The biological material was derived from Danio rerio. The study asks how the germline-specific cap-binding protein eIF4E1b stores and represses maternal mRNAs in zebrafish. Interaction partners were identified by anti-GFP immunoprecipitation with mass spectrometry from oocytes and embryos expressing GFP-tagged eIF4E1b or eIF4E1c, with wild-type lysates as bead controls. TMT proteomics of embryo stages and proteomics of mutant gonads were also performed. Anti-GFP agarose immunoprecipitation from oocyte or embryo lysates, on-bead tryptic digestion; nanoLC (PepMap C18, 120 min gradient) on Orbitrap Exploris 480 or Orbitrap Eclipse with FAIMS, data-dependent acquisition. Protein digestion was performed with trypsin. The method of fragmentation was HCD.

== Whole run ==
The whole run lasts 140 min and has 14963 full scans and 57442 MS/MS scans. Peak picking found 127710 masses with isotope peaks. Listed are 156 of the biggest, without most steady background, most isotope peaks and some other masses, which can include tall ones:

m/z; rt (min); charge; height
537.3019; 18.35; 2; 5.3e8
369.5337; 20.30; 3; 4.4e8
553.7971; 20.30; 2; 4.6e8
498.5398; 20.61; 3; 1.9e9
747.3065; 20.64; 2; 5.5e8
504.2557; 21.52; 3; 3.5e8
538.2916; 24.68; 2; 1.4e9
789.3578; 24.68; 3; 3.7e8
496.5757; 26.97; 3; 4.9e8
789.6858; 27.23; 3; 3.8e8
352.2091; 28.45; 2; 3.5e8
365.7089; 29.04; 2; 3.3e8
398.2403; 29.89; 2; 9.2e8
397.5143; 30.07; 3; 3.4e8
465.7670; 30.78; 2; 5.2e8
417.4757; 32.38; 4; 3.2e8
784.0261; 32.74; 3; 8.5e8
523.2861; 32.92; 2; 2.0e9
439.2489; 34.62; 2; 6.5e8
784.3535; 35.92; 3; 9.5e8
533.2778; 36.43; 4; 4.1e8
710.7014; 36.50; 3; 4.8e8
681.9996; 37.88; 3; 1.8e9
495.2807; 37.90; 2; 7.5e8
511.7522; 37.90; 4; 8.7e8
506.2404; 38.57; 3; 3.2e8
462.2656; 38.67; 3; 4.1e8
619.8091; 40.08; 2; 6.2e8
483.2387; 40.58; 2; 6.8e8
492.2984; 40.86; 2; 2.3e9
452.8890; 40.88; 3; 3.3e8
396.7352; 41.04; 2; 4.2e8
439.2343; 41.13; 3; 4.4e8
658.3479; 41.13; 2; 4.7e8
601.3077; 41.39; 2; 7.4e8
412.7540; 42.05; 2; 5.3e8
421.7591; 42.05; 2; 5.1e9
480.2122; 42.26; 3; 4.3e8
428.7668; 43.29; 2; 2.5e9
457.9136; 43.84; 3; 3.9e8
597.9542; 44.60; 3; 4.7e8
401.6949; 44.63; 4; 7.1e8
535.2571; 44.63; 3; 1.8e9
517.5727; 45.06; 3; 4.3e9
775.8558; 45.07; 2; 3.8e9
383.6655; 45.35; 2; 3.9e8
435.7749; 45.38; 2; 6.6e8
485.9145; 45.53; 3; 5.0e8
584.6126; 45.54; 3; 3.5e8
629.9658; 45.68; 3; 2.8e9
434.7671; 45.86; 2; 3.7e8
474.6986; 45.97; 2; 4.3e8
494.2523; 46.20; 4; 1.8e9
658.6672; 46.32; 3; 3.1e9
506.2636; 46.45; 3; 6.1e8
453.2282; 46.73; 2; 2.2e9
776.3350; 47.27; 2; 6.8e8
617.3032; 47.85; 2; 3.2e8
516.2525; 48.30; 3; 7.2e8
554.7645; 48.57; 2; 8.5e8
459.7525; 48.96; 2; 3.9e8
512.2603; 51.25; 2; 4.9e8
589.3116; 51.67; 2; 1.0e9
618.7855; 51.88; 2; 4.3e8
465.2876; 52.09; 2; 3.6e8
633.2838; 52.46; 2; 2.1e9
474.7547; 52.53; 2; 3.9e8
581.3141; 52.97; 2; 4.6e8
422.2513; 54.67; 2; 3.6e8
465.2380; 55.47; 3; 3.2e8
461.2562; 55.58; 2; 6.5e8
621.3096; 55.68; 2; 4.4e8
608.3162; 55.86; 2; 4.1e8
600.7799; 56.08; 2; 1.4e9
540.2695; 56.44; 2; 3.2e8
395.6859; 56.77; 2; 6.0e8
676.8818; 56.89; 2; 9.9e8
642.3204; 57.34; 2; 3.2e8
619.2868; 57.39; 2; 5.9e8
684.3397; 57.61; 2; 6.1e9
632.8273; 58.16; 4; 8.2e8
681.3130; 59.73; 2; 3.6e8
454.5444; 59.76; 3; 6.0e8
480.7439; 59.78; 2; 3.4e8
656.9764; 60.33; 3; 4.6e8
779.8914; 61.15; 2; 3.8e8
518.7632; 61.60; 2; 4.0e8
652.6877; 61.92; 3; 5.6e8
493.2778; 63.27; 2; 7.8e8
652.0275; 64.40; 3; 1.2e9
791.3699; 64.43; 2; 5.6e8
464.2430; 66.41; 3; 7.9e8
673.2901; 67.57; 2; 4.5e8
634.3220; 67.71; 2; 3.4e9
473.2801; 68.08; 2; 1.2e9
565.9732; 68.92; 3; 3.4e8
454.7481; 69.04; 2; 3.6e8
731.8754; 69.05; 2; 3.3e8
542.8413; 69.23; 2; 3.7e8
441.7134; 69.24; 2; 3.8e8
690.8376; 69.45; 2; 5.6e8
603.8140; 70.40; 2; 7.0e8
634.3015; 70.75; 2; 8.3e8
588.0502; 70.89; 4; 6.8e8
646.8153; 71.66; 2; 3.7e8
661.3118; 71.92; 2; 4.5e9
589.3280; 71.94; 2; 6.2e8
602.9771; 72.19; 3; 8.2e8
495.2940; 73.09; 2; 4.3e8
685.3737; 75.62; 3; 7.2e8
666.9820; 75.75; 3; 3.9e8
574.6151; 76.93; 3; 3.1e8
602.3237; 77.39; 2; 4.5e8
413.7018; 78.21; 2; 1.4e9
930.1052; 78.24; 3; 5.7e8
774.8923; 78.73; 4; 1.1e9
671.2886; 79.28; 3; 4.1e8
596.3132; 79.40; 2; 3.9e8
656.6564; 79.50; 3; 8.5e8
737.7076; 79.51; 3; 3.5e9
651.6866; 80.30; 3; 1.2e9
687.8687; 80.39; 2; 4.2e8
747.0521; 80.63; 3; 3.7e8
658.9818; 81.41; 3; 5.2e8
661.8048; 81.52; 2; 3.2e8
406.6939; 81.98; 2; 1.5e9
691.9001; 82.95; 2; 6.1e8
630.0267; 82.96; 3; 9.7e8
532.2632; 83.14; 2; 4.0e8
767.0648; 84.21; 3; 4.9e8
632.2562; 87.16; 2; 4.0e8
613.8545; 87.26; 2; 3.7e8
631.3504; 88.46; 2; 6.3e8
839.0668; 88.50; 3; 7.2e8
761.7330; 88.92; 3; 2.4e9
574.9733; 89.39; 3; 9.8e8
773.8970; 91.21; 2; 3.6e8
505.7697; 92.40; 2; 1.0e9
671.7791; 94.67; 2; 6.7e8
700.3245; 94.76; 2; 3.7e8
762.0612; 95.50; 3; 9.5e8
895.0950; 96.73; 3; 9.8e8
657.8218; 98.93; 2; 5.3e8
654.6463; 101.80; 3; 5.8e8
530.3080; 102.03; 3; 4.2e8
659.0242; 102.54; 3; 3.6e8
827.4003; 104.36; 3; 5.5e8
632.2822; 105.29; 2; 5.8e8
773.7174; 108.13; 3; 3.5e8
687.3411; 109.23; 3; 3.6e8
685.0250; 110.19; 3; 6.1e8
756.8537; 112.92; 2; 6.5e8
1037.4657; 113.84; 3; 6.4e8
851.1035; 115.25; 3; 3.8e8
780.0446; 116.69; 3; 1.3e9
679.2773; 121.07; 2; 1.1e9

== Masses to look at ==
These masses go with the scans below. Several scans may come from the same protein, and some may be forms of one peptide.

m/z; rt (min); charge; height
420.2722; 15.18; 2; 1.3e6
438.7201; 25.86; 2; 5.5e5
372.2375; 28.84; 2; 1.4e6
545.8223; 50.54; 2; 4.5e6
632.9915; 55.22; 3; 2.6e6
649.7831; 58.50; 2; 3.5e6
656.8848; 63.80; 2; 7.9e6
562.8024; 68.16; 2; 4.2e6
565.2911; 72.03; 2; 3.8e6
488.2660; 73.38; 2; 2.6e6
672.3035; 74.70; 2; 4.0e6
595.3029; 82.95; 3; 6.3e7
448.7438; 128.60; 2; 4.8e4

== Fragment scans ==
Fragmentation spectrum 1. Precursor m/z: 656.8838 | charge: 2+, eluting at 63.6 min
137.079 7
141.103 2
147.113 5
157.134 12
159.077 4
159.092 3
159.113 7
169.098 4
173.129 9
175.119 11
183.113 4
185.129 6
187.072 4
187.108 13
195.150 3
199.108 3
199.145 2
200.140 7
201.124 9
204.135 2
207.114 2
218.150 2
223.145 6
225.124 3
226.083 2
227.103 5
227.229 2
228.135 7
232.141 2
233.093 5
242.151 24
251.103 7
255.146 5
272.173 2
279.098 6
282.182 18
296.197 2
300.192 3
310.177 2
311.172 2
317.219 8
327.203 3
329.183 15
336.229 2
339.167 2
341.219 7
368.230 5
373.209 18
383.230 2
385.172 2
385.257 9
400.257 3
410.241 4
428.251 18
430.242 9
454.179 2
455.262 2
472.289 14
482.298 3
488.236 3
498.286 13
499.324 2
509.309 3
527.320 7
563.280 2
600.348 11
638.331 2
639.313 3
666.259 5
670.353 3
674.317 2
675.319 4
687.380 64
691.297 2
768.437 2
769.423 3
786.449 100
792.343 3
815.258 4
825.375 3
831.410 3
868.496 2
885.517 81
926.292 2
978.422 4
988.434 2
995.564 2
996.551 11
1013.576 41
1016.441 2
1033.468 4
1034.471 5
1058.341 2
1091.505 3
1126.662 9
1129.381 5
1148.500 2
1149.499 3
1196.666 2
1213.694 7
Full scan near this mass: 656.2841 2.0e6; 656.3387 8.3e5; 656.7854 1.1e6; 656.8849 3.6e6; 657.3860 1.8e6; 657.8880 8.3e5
Top hit: VSLQVVSQSPIR
Conf.: high, 98%
Protein: CD166 antigen homolog A (alcama, Q90460)
Ions assigned: 159.11 a_2 | 169.10 b_2-H2O | 173.13 internal SL-CO | 175.12 y_1 | 183.11 internal SL-H2O | 187.11 b_2 | 199.15 internal VV | 200.14 internal QV-CO | 201.12 internal SL | 228.14 internal QV | 242.15 internal LQ | 282.18 b_3-H2O | 300.19 b_3 | 311.17 internal SLQ-H2O | 327.20 internal QVV | 329.18 internal SLQ | 341.22 internal LQV | 368.23 y_3-NH3 | 385.26 y_3 | 400.26 a_4 | 410.24 b_4-H2O | 428.25 b_4 | 455.26 y_4-NH3 | 472.29 y_4 | 498.29 y_9-H2O^2 | 499.32 a_5 | 509.31 b_5-H2O | 527.32 b_5 | 600.35 y_5 | 670.35 y_6-NH3 | 687.38 y_6 | 768.44 y_7-H2O | 769.42 y_7-NH3 | 786.45 y_7 | 868.50 y_8-NH3 | 885.52 y_8 | 995.56 y_9-H2O | 996.55 y_9-NH3 | 1013.58 y_9 | 1126.66 y_10 | 1196.67 y_11-NH3 | 1213.69 y_11

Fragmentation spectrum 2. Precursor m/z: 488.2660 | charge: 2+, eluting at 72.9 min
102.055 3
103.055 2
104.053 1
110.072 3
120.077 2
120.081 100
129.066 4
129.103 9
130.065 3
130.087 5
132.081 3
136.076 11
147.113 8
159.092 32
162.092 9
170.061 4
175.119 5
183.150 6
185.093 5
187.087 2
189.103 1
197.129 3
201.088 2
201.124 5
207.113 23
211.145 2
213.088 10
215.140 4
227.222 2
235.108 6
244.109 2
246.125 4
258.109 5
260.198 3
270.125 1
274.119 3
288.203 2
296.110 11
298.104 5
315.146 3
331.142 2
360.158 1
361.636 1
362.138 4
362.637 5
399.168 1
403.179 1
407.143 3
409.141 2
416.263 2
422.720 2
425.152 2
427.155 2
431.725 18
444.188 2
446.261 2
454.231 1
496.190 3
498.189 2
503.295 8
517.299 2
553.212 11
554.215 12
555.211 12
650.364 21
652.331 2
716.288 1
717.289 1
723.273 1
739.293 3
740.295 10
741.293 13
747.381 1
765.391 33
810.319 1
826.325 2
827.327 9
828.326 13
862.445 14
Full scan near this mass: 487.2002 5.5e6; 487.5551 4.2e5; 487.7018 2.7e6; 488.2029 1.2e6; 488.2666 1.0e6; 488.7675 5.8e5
Top hit: LPDFSQLR
Conf.: high, 99%
Protein: CD166 antigen homolog A (alcama, Q90460)
Ions assigned: 120.08 imm F | 175.12 y_1 | 183.15 a_2 | 211.15 b_2 | 288.20 y_2 | 360.16 internal PDF | 416.26 y_3 | 422.72 y_7-H2O^2 | 431.73 y_7^2 | 503.30 y_4 | 650.36 y_5 | 747.38 y_6-H2O | 765.39 y_6 | 862.45 y_7

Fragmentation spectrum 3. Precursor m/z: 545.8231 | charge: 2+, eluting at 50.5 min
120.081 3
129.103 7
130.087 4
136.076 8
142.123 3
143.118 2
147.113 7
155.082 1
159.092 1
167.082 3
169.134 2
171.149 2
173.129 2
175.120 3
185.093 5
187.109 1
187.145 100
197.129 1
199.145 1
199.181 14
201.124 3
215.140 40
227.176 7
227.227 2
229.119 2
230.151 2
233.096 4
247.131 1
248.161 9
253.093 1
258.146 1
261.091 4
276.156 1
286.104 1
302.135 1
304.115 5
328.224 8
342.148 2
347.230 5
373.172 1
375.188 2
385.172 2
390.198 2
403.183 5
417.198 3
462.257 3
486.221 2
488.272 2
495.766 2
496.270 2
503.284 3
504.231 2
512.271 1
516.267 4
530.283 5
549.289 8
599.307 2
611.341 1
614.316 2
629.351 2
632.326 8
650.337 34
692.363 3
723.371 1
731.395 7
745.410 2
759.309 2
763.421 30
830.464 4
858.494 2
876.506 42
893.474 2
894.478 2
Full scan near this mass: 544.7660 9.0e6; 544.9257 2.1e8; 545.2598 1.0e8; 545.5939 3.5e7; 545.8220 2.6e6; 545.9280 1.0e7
Top hit: TIIITSDVTK
Conf.: high, 99%
Protein: CD166 antigen homolog A (alcama, Q90460)
Ions assigned: 129.10 y_1-H2O | 130.09 y_1-NH3 | 147.11 y_1 | 173.13 internal VT-CO | 187.15 a_2 | 197.13 b_2-H2O | 199.18 internal II-CO | 201.12 internal VT | 215.14 b_2 | 227.18 internal II | 230.15 y_2-H2O | 248.16 y_2 | 286.10 internal TSD-H2O | 302.14 internal SDV | 304.12 internal TSD | 328.22 b_3 | 347.23 y_3 | 403.18 internal TSDV | 417.20 internal ITSD | 462.26 y_4 | 549.29 y_5 | 632.33 y_6-H2O | 650.34 y_6 | 745.41 y_7-H2O | 763.42 y_7 | 858.49 y_8-H2O | 876.51 y_8
Apparently also in the isolation window: EMVVELNEK, charge 2, m/z 545.78; its peaks: 261.09 b_2 | 276.16 y_2 | 390.20 y_3 | 503.28 y_4 | 731.40 y_6 | 830.46 y_7

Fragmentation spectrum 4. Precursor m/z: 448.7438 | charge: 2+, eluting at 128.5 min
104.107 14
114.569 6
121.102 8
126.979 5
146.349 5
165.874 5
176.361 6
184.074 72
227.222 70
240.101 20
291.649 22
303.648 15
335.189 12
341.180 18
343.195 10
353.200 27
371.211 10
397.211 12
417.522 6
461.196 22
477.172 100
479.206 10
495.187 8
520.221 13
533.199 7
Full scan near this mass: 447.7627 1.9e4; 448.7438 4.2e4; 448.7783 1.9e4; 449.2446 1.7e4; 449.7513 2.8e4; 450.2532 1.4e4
Top hit: unassigned

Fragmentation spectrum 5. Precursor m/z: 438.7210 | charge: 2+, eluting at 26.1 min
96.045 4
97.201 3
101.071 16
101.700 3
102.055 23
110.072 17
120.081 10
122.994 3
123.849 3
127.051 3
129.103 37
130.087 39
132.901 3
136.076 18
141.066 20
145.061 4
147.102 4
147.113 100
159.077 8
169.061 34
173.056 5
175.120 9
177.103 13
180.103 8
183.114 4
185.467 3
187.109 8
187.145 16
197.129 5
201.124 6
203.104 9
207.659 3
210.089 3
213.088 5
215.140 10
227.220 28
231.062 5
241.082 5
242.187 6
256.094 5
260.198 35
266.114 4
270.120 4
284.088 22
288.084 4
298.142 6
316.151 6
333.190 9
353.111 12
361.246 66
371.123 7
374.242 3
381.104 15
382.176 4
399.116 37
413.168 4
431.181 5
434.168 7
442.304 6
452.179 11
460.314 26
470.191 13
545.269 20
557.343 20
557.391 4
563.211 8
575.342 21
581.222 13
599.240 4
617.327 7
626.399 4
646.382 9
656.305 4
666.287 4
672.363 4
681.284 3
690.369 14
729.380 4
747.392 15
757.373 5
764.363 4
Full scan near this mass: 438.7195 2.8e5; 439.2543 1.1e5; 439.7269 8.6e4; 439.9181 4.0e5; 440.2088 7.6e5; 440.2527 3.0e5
Top hit: EGDDVTLK
Conf.: high, 99%
Protein: CD166 antigen homolog A (alcama, Q90460)
Ions assigned: 102.06 a_1 | 129.10 y_1-H2O | 130.09 y_1-NH3 | 145.06 internal GD-CO | 147.11 y_1 | 159.08 a_2 | 169.06 b_2-H2O | 173.06 internal GD | 183.11 internal VT-H2O | 187.15 internal TL-CO | 197.13 internal TL-H2O | 201.12 internal VT | 215.14 internal TL | 231.06 internal DD | 242.19 y_2-H2O | 260.20 y_2 | 284.09 b_3-H2O | 288.08 internal GDD | 298.14 internal DVT-H2O | 316.15 internal DVT | 361.25 y_3 | 399.12 b_4-H2O | 431.18 internal DDVT | 442.30 y_4-H2O | 460.31 y_4 | 575.34 y_5 | 672.36 y_6-H2O | 690.37 y_6 | 729.38 y_7-H2O | 747.39 y_7

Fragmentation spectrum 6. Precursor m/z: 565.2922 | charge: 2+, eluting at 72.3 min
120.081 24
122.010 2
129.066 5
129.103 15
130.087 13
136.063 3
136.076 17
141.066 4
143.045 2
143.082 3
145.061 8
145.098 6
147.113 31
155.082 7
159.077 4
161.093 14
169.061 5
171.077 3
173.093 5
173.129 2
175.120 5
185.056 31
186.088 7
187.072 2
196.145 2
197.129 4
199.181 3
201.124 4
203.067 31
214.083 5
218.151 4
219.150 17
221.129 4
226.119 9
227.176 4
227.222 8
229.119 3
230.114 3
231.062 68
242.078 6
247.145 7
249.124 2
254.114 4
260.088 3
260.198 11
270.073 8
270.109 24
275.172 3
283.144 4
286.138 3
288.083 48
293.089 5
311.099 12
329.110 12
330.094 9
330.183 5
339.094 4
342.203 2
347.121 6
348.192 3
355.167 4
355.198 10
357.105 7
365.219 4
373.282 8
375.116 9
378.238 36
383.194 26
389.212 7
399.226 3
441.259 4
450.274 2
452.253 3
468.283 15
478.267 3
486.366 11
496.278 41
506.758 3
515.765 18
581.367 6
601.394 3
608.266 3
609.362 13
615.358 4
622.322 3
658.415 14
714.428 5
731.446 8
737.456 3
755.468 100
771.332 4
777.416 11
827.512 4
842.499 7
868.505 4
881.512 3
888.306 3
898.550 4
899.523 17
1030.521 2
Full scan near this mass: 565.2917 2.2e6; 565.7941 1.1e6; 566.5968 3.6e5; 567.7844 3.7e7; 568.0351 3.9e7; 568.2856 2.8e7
Top hit: DDGSPGDLLIK
Conf.: high, 99%
Protein: CD166 antigen homolog A (alcama, Q90460)
Ions assigned: 129.10 y_1-H2O | 130.09 y_1-NH3 | 145.06 internal GS | 147.11 y_1 | 155.08 internal PG | 199.18 internal LL-CO | 201.12 internal DL-CO | 203.07 a_2 | 227.18 internal LL | 229.12 internal DL | 231.06 b_2 | 260.09 a_3 | 260.20 y_2 | 270.07 b_3-H2O | 270.11 internal PGD | 286.14 internal GDL | 288.08 b_3 | 342.20 internal DLL | 347.12 a_4 | 357.11 b_4-H2O | 373.28 y_3 | 375.12 b_4 | 378.24 y_7^2 | 383.19 internal PGDL | 399.23 internal GDLL | 441.26 y_9-H2O^2 | 486.37 y_4 | 496.28 internal PGDLL | 601.39 y_5 | 609.36 internal PGDLLI | 658.42 y_6 | 737.46 y_7-H2O | 755.47 y_7 | 842.50 y_8 | 881.51 y_9-H2O | 899.52 y_9

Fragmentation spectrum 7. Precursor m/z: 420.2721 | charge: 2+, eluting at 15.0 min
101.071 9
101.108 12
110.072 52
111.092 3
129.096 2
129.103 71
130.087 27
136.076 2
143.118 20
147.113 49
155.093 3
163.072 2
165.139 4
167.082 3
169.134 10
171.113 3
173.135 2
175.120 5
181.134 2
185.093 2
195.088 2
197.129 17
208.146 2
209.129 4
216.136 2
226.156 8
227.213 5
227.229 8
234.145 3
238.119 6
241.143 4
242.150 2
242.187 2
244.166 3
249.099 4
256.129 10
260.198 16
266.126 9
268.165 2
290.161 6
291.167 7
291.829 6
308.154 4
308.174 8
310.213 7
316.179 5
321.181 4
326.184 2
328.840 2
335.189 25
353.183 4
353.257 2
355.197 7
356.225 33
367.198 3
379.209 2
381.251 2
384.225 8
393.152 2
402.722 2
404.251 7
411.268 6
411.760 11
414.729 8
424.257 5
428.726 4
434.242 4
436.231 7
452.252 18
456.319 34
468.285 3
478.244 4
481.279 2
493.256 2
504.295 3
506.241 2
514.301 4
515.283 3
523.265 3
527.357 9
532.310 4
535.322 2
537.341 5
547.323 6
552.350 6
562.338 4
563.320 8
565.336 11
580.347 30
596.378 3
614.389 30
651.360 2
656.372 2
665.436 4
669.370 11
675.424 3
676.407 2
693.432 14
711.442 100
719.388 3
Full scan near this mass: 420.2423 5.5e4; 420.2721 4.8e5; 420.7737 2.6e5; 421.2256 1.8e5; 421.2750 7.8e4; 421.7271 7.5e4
Top hit: KPSAPVIK
Conf.: high, 99%
Protein: CD166 antigen homolog A (alcama, Q90460)
Ions assigned: 101.11 a_1 | 129.10 y_1-H2O | 130.09 y_1-NH3 | 147.11 y_1 | 167.08 internal PS-H2O | 169.13 internal PV-CO | 185.09 internal PS | 197.13 internal PV | 208.15 b_2-H2O | 209.13 b_2-NH3 | 226.16 b_2 | 238.12 internal PSA-H2O | 241.14 b_5^2 | 242.19 y_2-H2O | 256.13 internal PSA | 260.20 y_2 | 268.17 internal APV | 310.21 internal PVI | 353.18 internal PSAP | 355.20 internal SAPV | 356.23 y_7^2 | 367.20 b_4-NH3 | 381.25 internal APVI | 384.23 b_4 | 411.27 precursor-H2O^2 | 411.76 precursor-NH3^2 | 452.25 internal PSAPV | 456.32 y_4 | 481.28 b_5 | 527.36 y_5 | 552.35 a_6 | 562.34 b_6-H2O | 563.32 b_6-NH3 | 565.34 internal PSAPVI | 580.35 b_6 | 596.38 y_6-H2O | 614.39 y_6 | 665.44 a_7 | 675.42 b_7-H2O | 676.41 b_7-NH3 | 693.43 b_7 | 711.44 y_7

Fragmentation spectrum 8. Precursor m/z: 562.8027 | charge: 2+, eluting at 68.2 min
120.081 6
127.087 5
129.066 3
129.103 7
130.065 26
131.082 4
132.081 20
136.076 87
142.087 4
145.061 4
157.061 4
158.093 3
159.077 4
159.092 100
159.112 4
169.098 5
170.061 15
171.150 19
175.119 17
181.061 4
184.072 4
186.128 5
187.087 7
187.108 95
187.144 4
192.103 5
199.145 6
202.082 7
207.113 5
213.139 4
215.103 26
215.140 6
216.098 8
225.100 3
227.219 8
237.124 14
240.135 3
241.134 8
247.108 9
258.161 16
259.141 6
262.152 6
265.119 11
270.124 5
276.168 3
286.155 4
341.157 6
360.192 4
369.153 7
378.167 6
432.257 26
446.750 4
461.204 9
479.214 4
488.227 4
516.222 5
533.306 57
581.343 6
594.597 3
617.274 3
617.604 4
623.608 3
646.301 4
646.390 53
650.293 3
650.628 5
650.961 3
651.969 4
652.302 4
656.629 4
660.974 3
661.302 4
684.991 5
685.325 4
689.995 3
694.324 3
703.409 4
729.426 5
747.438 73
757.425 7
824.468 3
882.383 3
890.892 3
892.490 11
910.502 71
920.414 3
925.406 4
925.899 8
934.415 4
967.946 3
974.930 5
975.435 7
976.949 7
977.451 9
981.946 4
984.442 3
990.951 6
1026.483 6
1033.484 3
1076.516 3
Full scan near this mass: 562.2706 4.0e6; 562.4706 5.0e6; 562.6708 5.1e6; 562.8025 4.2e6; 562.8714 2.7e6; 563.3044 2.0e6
Top hit: DVYTLTGVTR
Conf.: high, 99%
Protein: CD166 antigen homolog A (alcama, Q90460)
Ions assigned: 131.08 internal TG-CO | 136.08 imm Y | 158.09 y_1-NH3 | 159.08 internal TG | 175.12 y_1 | 187.11 a_2 | 187.14 internal TL-CO | 215.10 b_2 | 215.14 internal TL | 237.12 internal YT-CO | 247.11 internal YT-H2O | 259.14 y_2-NH3 | 265.12 internal YT | 276.17 y_2 | 378.17 b_3 | 432.26 y_4 | 446.75 y_8-H2O^2 | 461.20 b_4-H2O | 479.21 b_4 | 533.31 y_5 | 646.39 y_6 | 729.43 y_7-H2O | 747.44 y_7 | 892.49 y_8-H2O | 910.50 y_8

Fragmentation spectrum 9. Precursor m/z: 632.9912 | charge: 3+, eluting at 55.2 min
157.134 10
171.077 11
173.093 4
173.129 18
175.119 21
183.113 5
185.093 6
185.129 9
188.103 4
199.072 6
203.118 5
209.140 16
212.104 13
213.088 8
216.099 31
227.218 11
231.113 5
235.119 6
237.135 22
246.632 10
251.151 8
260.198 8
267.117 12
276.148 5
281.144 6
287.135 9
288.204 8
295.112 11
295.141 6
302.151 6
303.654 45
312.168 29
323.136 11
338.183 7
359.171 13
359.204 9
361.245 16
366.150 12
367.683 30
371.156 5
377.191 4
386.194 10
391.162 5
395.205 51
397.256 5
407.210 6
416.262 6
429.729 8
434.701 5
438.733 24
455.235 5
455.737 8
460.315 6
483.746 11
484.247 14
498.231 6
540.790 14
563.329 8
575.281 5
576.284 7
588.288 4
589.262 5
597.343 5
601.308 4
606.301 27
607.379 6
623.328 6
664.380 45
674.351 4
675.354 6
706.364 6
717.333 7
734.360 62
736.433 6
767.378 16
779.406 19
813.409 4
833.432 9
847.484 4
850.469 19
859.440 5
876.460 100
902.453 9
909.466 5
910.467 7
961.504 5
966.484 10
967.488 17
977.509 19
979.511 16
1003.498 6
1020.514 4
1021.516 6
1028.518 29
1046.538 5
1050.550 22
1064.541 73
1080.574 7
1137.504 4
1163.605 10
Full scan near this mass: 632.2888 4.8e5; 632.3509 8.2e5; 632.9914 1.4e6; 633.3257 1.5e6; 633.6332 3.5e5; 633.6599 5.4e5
Top hit: HVTGPNQVSTPDTFQIR
Conf.: high, 99%
Protein: CD166 antigen homolog A (alcama, Q90460)
Ions assigned: 175.12 y_1 | 185.09 internal PD-CO | 209.14 a_2 | 212.10 internal PN | 213.09 internal PD | 237.14 b_2 | 246.63 b_5^2 | 288.20 y_2 | 295.14 b_6-NH3^2 | 303.65 b_6^2 | 338.18 b_3 | 359.17 b_7-NH3^2 | 367.68 b_7^2 | 377.19 b_4-H2O | 395.21 b_4 | 416.26 y_3 | 429.73 y_7-H2O^2 | 438.73 y_7^2 | 563.33 y_4 | 588.29 b_6-H2O | 589.26 internal PDTFQ | 606.30 b_6 | 664.38 y_5 | 706.36 a_7 | 717.33 b_7-NH3 | 734.36 b_7 | 779.41 y_6 | 833.43 b_8 | 859.44 y_7-NH3 | 876.46 y_7 | 902.45 b_9-H2O | 977.51 y_8 | 1003.50 b_10-H2O | 1021.52 b_10 | 1046.54 y_9-H2O | 1064.54 y_9 | 1163.61 y_10
Apparently also in the isolation window: TNAENEFVTIK, charge 2, m/z 633.32; its peaks: 216.10 b_2 | 260.20 y_2 | 287.14 b_3 | 361.25 y_3 | 460.32 y_4 | 607.38 y_5 | 850.47 y_7 | 979.51 y_8 | 1050.55 y_9

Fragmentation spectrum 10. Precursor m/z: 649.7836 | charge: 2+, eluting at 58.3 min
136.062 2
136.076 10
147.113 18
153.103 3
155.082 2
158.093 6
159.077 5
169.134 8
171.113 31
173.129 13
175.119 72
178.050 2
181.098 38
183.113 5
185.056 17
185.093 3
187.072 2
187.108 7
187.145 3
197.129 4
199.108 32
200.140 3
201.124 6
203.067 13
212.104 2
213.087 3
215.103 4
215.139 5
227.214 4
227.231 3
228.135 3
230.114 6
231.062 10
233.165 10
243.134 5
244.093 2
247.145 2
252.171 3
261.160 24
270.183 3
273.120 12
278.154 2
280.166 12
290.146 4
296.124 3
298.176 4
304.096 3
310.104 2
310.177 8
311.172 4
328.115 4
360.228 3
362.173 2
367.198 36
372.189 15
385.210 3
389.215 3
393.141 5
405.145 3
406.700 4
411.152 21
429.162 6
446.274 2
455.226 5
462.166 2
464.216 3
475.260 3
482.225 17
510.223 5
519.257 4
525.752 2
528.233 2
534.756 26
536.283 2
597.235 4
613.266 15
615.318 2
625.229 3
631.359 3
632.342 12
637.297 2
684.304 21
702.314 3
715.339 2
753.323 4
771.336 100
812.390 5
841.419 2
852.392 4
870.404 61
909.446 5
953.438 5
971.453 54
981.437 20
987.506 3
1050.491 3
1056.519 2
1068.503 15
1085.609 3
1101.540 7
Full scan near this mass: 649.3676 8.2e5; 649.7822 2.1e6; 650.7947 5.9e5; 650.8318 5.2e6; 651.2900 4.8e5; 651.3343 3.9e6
Top hit: DDPTVSAMDGYK
Conf.: high, 99%
Protein: CD166 antigen homolog A (alcama, Q90460)
Ions assigned: 136.08 imm Y | 147.11 y_1 | 159.08 internal SA | 171.11 internal PT-CO | 173.13 internal TV-CO | 181.10 internal PT-H2O | 183.11 internal TV-H2O | 185.09 internal DP-CO | 187.11 internal VS | 199.11 internal PT | 201.12 internal TV | 203.07 a_2 | 213.09 internal DP | 231.06 b_2 | 280.17 internal PTV-H2O | 298.18 internal PTV | 304.10 internal MDG | 310.10 b_3-H2O | 310.18 y_2 | 328.12 b_3 | 367.20 y_3 | 385.21 internal PTVS | 405.15 internal SAMD | 411.15 b_4-H2O | 429.16 b_4 | 464.22 y_4-H2O | 482.23 y_4 | 510.22 b_5-H2O | 525.75 y_10-H2O^2 | 528.23 b_5 | 534.76 y_10^2 | 613.27 y_5 | 684.30 y_6 | 753.32 y_7-H2O | 771.34 y_7 | 852.39 y_8-H2O | 870.40 y_8 | 953.44 y_9-H2O | 971.45 y_9 | 1050.49 y_10-H2O | 1068.50 y_10

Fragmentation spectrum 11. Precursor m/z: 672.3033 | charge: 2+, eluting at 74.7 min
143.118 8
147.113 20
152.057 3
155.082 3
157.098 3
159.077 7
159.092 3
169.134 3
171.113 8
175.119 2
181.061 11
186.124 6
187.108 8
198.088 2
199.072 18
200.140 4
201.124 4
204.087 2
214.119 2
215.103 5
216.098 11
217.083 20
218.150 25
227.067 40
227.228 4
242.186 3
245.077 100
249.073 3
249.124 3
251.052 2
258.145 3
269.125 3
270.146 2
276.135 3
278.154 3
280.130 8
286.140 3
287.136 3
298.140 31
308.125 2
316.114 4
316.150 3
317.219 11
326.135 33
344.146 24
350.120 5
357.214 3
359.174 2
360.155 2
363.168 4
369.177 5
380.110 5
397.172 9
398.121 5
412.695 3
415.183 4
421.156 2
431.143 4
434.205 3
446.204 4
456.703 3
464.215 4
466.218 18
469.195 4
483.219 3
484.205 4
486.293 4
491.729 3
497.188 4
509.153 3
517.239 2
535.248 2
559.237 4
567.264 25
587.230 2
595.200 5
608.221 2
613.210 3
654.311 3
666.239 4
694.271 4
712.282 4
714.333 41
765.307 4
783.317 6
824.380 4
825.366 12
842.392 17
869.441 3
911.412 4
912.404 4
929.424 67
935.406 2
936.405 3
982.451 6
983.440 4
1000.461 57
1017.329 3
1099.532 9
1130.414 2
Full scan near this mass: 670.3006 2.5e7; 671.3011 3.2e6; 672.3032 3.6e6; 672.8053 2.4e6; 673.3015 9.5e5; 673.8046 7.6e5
Top hit: EDVASQFTC[+45.9877]VAK
Conf.: fairly high, 90%
Protein: CD166 antigen homolog A (alcama, Q90460)
Ions assigned: 143.12 internal VA-CO | 147.11 y_1 | 159.08 internal AS | 171.11 internal VA | 187.11 internal DV-CO | 198.09 internal SQ-H2O | 200.14 y_2-H2O | 201.12 y_2-NH3 | 215.10 internal DV | 216.10 internal SQ | 217.08 a_2 | 218.15 y_2 | 227.07 b_2-H2O | 245.08 b_2 | 249.07 internal C[+45.9877]V | 249.12 internal FT | 251.05 internal TC[+45.9877] | 258.15 internal VAS | 269.13 internal ASQ-H2O | 276.14 internal QF | 286.14 internal DVA | 287.14 internal ASQ | 316.15 a_3 | 317.22 y_3 | 326.14 b_3-H2O | 344.15 b_3 | 350.12 internal TC[+45.9877]V | 363.17 internal SQF | 380.11 internal FTC[+45.9877]-H2O | 397.17 b_4-H2O | 398.12 internal FTC[+45.9877] | 412.70 y_7-H2O^2 | 415.18 b_4 | 421.16 internal TC[+45.9877]VA | 434.21 internal ASQF | 456.70 y_8-NH3^2 | 464.22 internal SQFT | 466.22 y_4 | 484.21 b_5-H2O | 491.73 y_9-H2O^2 | 497.19 internal FTC[+45.9877]V | 567.26 y_5 | 714.33 y_6 | 824.38 y_7-H2O | 825.37 y_7-NH3 | 842.39 y_7 | 911.41 y_8-H2O | 912.40 y_8-NH3 | 929.42 y_8 | 982.45 y_9-H2O | 983.44 y_9-NH3 | 1000.46 y_9 | 1099.53 y_10

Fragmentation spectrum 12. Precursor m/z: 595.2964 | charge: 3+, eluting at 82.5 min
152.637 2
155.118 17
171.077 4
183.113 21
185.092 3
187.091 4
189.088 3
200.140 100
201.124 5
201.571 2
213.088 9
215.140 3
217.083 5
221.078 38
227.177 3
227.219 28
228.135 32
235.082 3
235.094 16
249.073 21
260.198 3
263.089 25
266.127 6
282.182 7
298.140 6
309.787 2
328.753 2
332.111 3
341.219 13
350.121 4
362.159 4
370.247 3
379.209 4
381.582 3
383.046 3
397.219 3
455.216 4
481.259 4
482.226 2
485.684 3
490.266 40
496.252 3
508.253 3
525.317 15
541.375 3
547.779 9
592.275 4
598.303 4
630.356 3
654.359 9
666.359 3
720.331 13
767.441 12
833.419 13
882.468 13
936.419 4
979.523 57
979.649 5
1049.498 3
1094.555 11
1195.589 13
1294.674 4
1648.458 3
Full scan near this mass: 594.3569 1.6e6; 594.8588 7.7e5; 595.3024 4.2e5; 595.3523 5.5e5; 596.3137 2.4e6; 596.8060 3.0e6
Top hit: NLLC[+45.9877]VTDPDLEHQIK
Conf.: fairly high, 90%
Protein: Putative transporter SVOPL (svopl, Q1LVS8)
Ions assigned: 183.11 internal VT-H2O | 185.09 internal DP-CO | 189.09 internal TD-CO | 200.14 a_2 | 201.12 internal VT | 213.09 internal DP | 217.08 internal TD | 221.08 internal C[+45.9877]V-CO | 227.18 internal LL | 228.14 b_2 | 235.09 internal LC[+45.9877]-CO | 249.07 internal C[+45.9877]V | 260.20 y_2 | 263.09 internal LC[+45.9877] | 266.13 internal HQ | 332.11 internal C[+45.9877]VT-H2O | 341.22 b_3 | 350.12 internal C[+45.9877]VT | 362.16 internal LC[+45.9877]V | 370.25 y_3-H2O | 379.21 internal HQI | 455.22 internal PDLE | 481.26 y_8-H2O^2 | 490.27 y_8^2 | 508.25 internal LEHQ | 525.32 y_4 | 547.78 y_9^2 | 592.28 internal PDLEH | 598.30 y_10^2 | 654.36 y_5 | 720.33 internal PDLEHQ | 767.44 y_6 | 882.47 y_7 | 979.52 y_8 | 1094.56 y_9 | 1195.59 y_10 | 1294.67 y_11

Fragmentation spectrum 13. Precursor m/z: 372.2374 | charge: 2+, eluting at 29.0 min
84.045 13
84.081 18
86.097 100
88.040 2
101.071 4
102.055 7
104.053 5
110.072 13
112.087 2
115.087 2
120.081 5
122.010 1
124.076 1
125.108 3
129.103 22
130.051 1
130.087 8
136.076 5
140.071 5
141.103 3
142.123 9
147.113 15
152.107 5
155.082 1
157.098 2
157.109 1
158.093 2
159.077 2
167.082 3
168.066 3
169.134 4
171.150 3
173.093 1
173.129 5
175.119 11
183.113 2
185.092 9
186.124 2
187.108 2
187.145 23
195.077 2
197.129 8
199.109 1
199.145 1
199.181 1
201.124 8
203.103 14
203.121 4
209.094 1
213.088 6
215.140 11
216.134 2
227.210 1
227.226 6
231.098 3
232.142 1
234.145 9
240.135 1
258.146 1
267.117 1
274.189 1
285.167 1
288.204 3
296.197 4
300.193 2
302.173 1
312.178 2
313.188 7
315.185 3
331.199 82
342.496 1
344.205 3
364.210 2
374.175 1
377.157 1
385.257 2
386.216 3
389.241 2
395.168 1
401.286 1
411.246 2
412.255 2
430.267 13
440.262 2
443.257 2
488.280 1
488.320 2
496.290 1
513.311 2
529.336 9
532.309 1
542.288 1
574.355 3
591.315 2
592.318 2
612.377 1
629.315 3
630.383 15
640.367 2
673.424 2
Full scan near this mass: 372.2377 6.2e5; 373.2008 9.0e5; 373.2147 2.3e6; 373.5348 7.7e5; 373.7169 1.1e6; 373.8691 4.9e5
Top hit: LTVVPSK
Conf.: high, 99%
Protein: CD166 antigen homolog A (alcama, Q90460) (or a close relative)
Ions assigned: 84.08 imm K-NH3 | 86.10 imm L/I | 129.10 y_1-H2O | 130.09 y_1-NH3 | 147.11 y_1 | 157.10 internal PS-CO | 167.08 internal PS-H2O | 171.15 internal VV-CO | 173.13 internal TV-CO | 183.11 internal TV-H2O | 185.09 internal PS | 187.15 a_2 | 197.13 b_2-H2O | 199.15 internal VV | 201.12 internal TV | 215.14 b_2 | 216.13 y_2-H2O | 234.15 y_2 | 296.20 b_3-H2O | 300.19 internal TVV | 313.19 y_3-H2O | 331.20 y_3 | 412.26 y_4-H2O | 430.27 y_4 | 529.34 y_5 | 612.38 y_6-H2O | 630.38 y_6

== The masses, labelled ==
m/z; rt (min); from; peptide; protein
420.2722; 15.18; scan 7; KPSAPVIK; alcama
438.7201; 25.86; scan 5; EGDDVTLK; alcama
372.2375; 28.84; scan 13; LTVVPSK; alcama (or a close relative)
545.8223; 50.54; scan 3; TIIITSDVTK; alcama
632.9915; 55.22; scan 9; HVTGPNQVSTPDTFQIR; alcama
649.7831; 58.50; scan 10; DDPTVSAMDGYK; alcama
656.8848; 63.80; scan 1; VSLQVVSQSPIR; alcama
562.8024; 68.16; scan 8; DVYTLTGVTR; alcama
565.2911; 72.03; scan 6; DDGSPGDLLIK; alcama
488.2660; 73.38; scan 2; LPDFSQLR; alcama
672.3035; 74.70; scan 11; EDVASQFTC[+45.9877]VAK; alcama
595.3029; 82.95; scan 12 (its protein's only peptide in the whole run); NLLC[+45.9877]VTDPDLEHQIK; svopl (rests on one peptide)
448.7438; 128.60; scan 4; no label; -

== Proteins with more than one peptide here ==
- Scans 1, 2, 3, 5, 6, 7, 8, 9, 10, 11 and 13: 11 peptides of CD166 antigen homolog A (alcama, Q90460). These scans cover residues 58-68, 73-84, 130-137, 180-189, 209-237, 243-262, 289-298, 369-376 and 458-464 of its 564 residues. 1 of the peptides could also come from a close relative.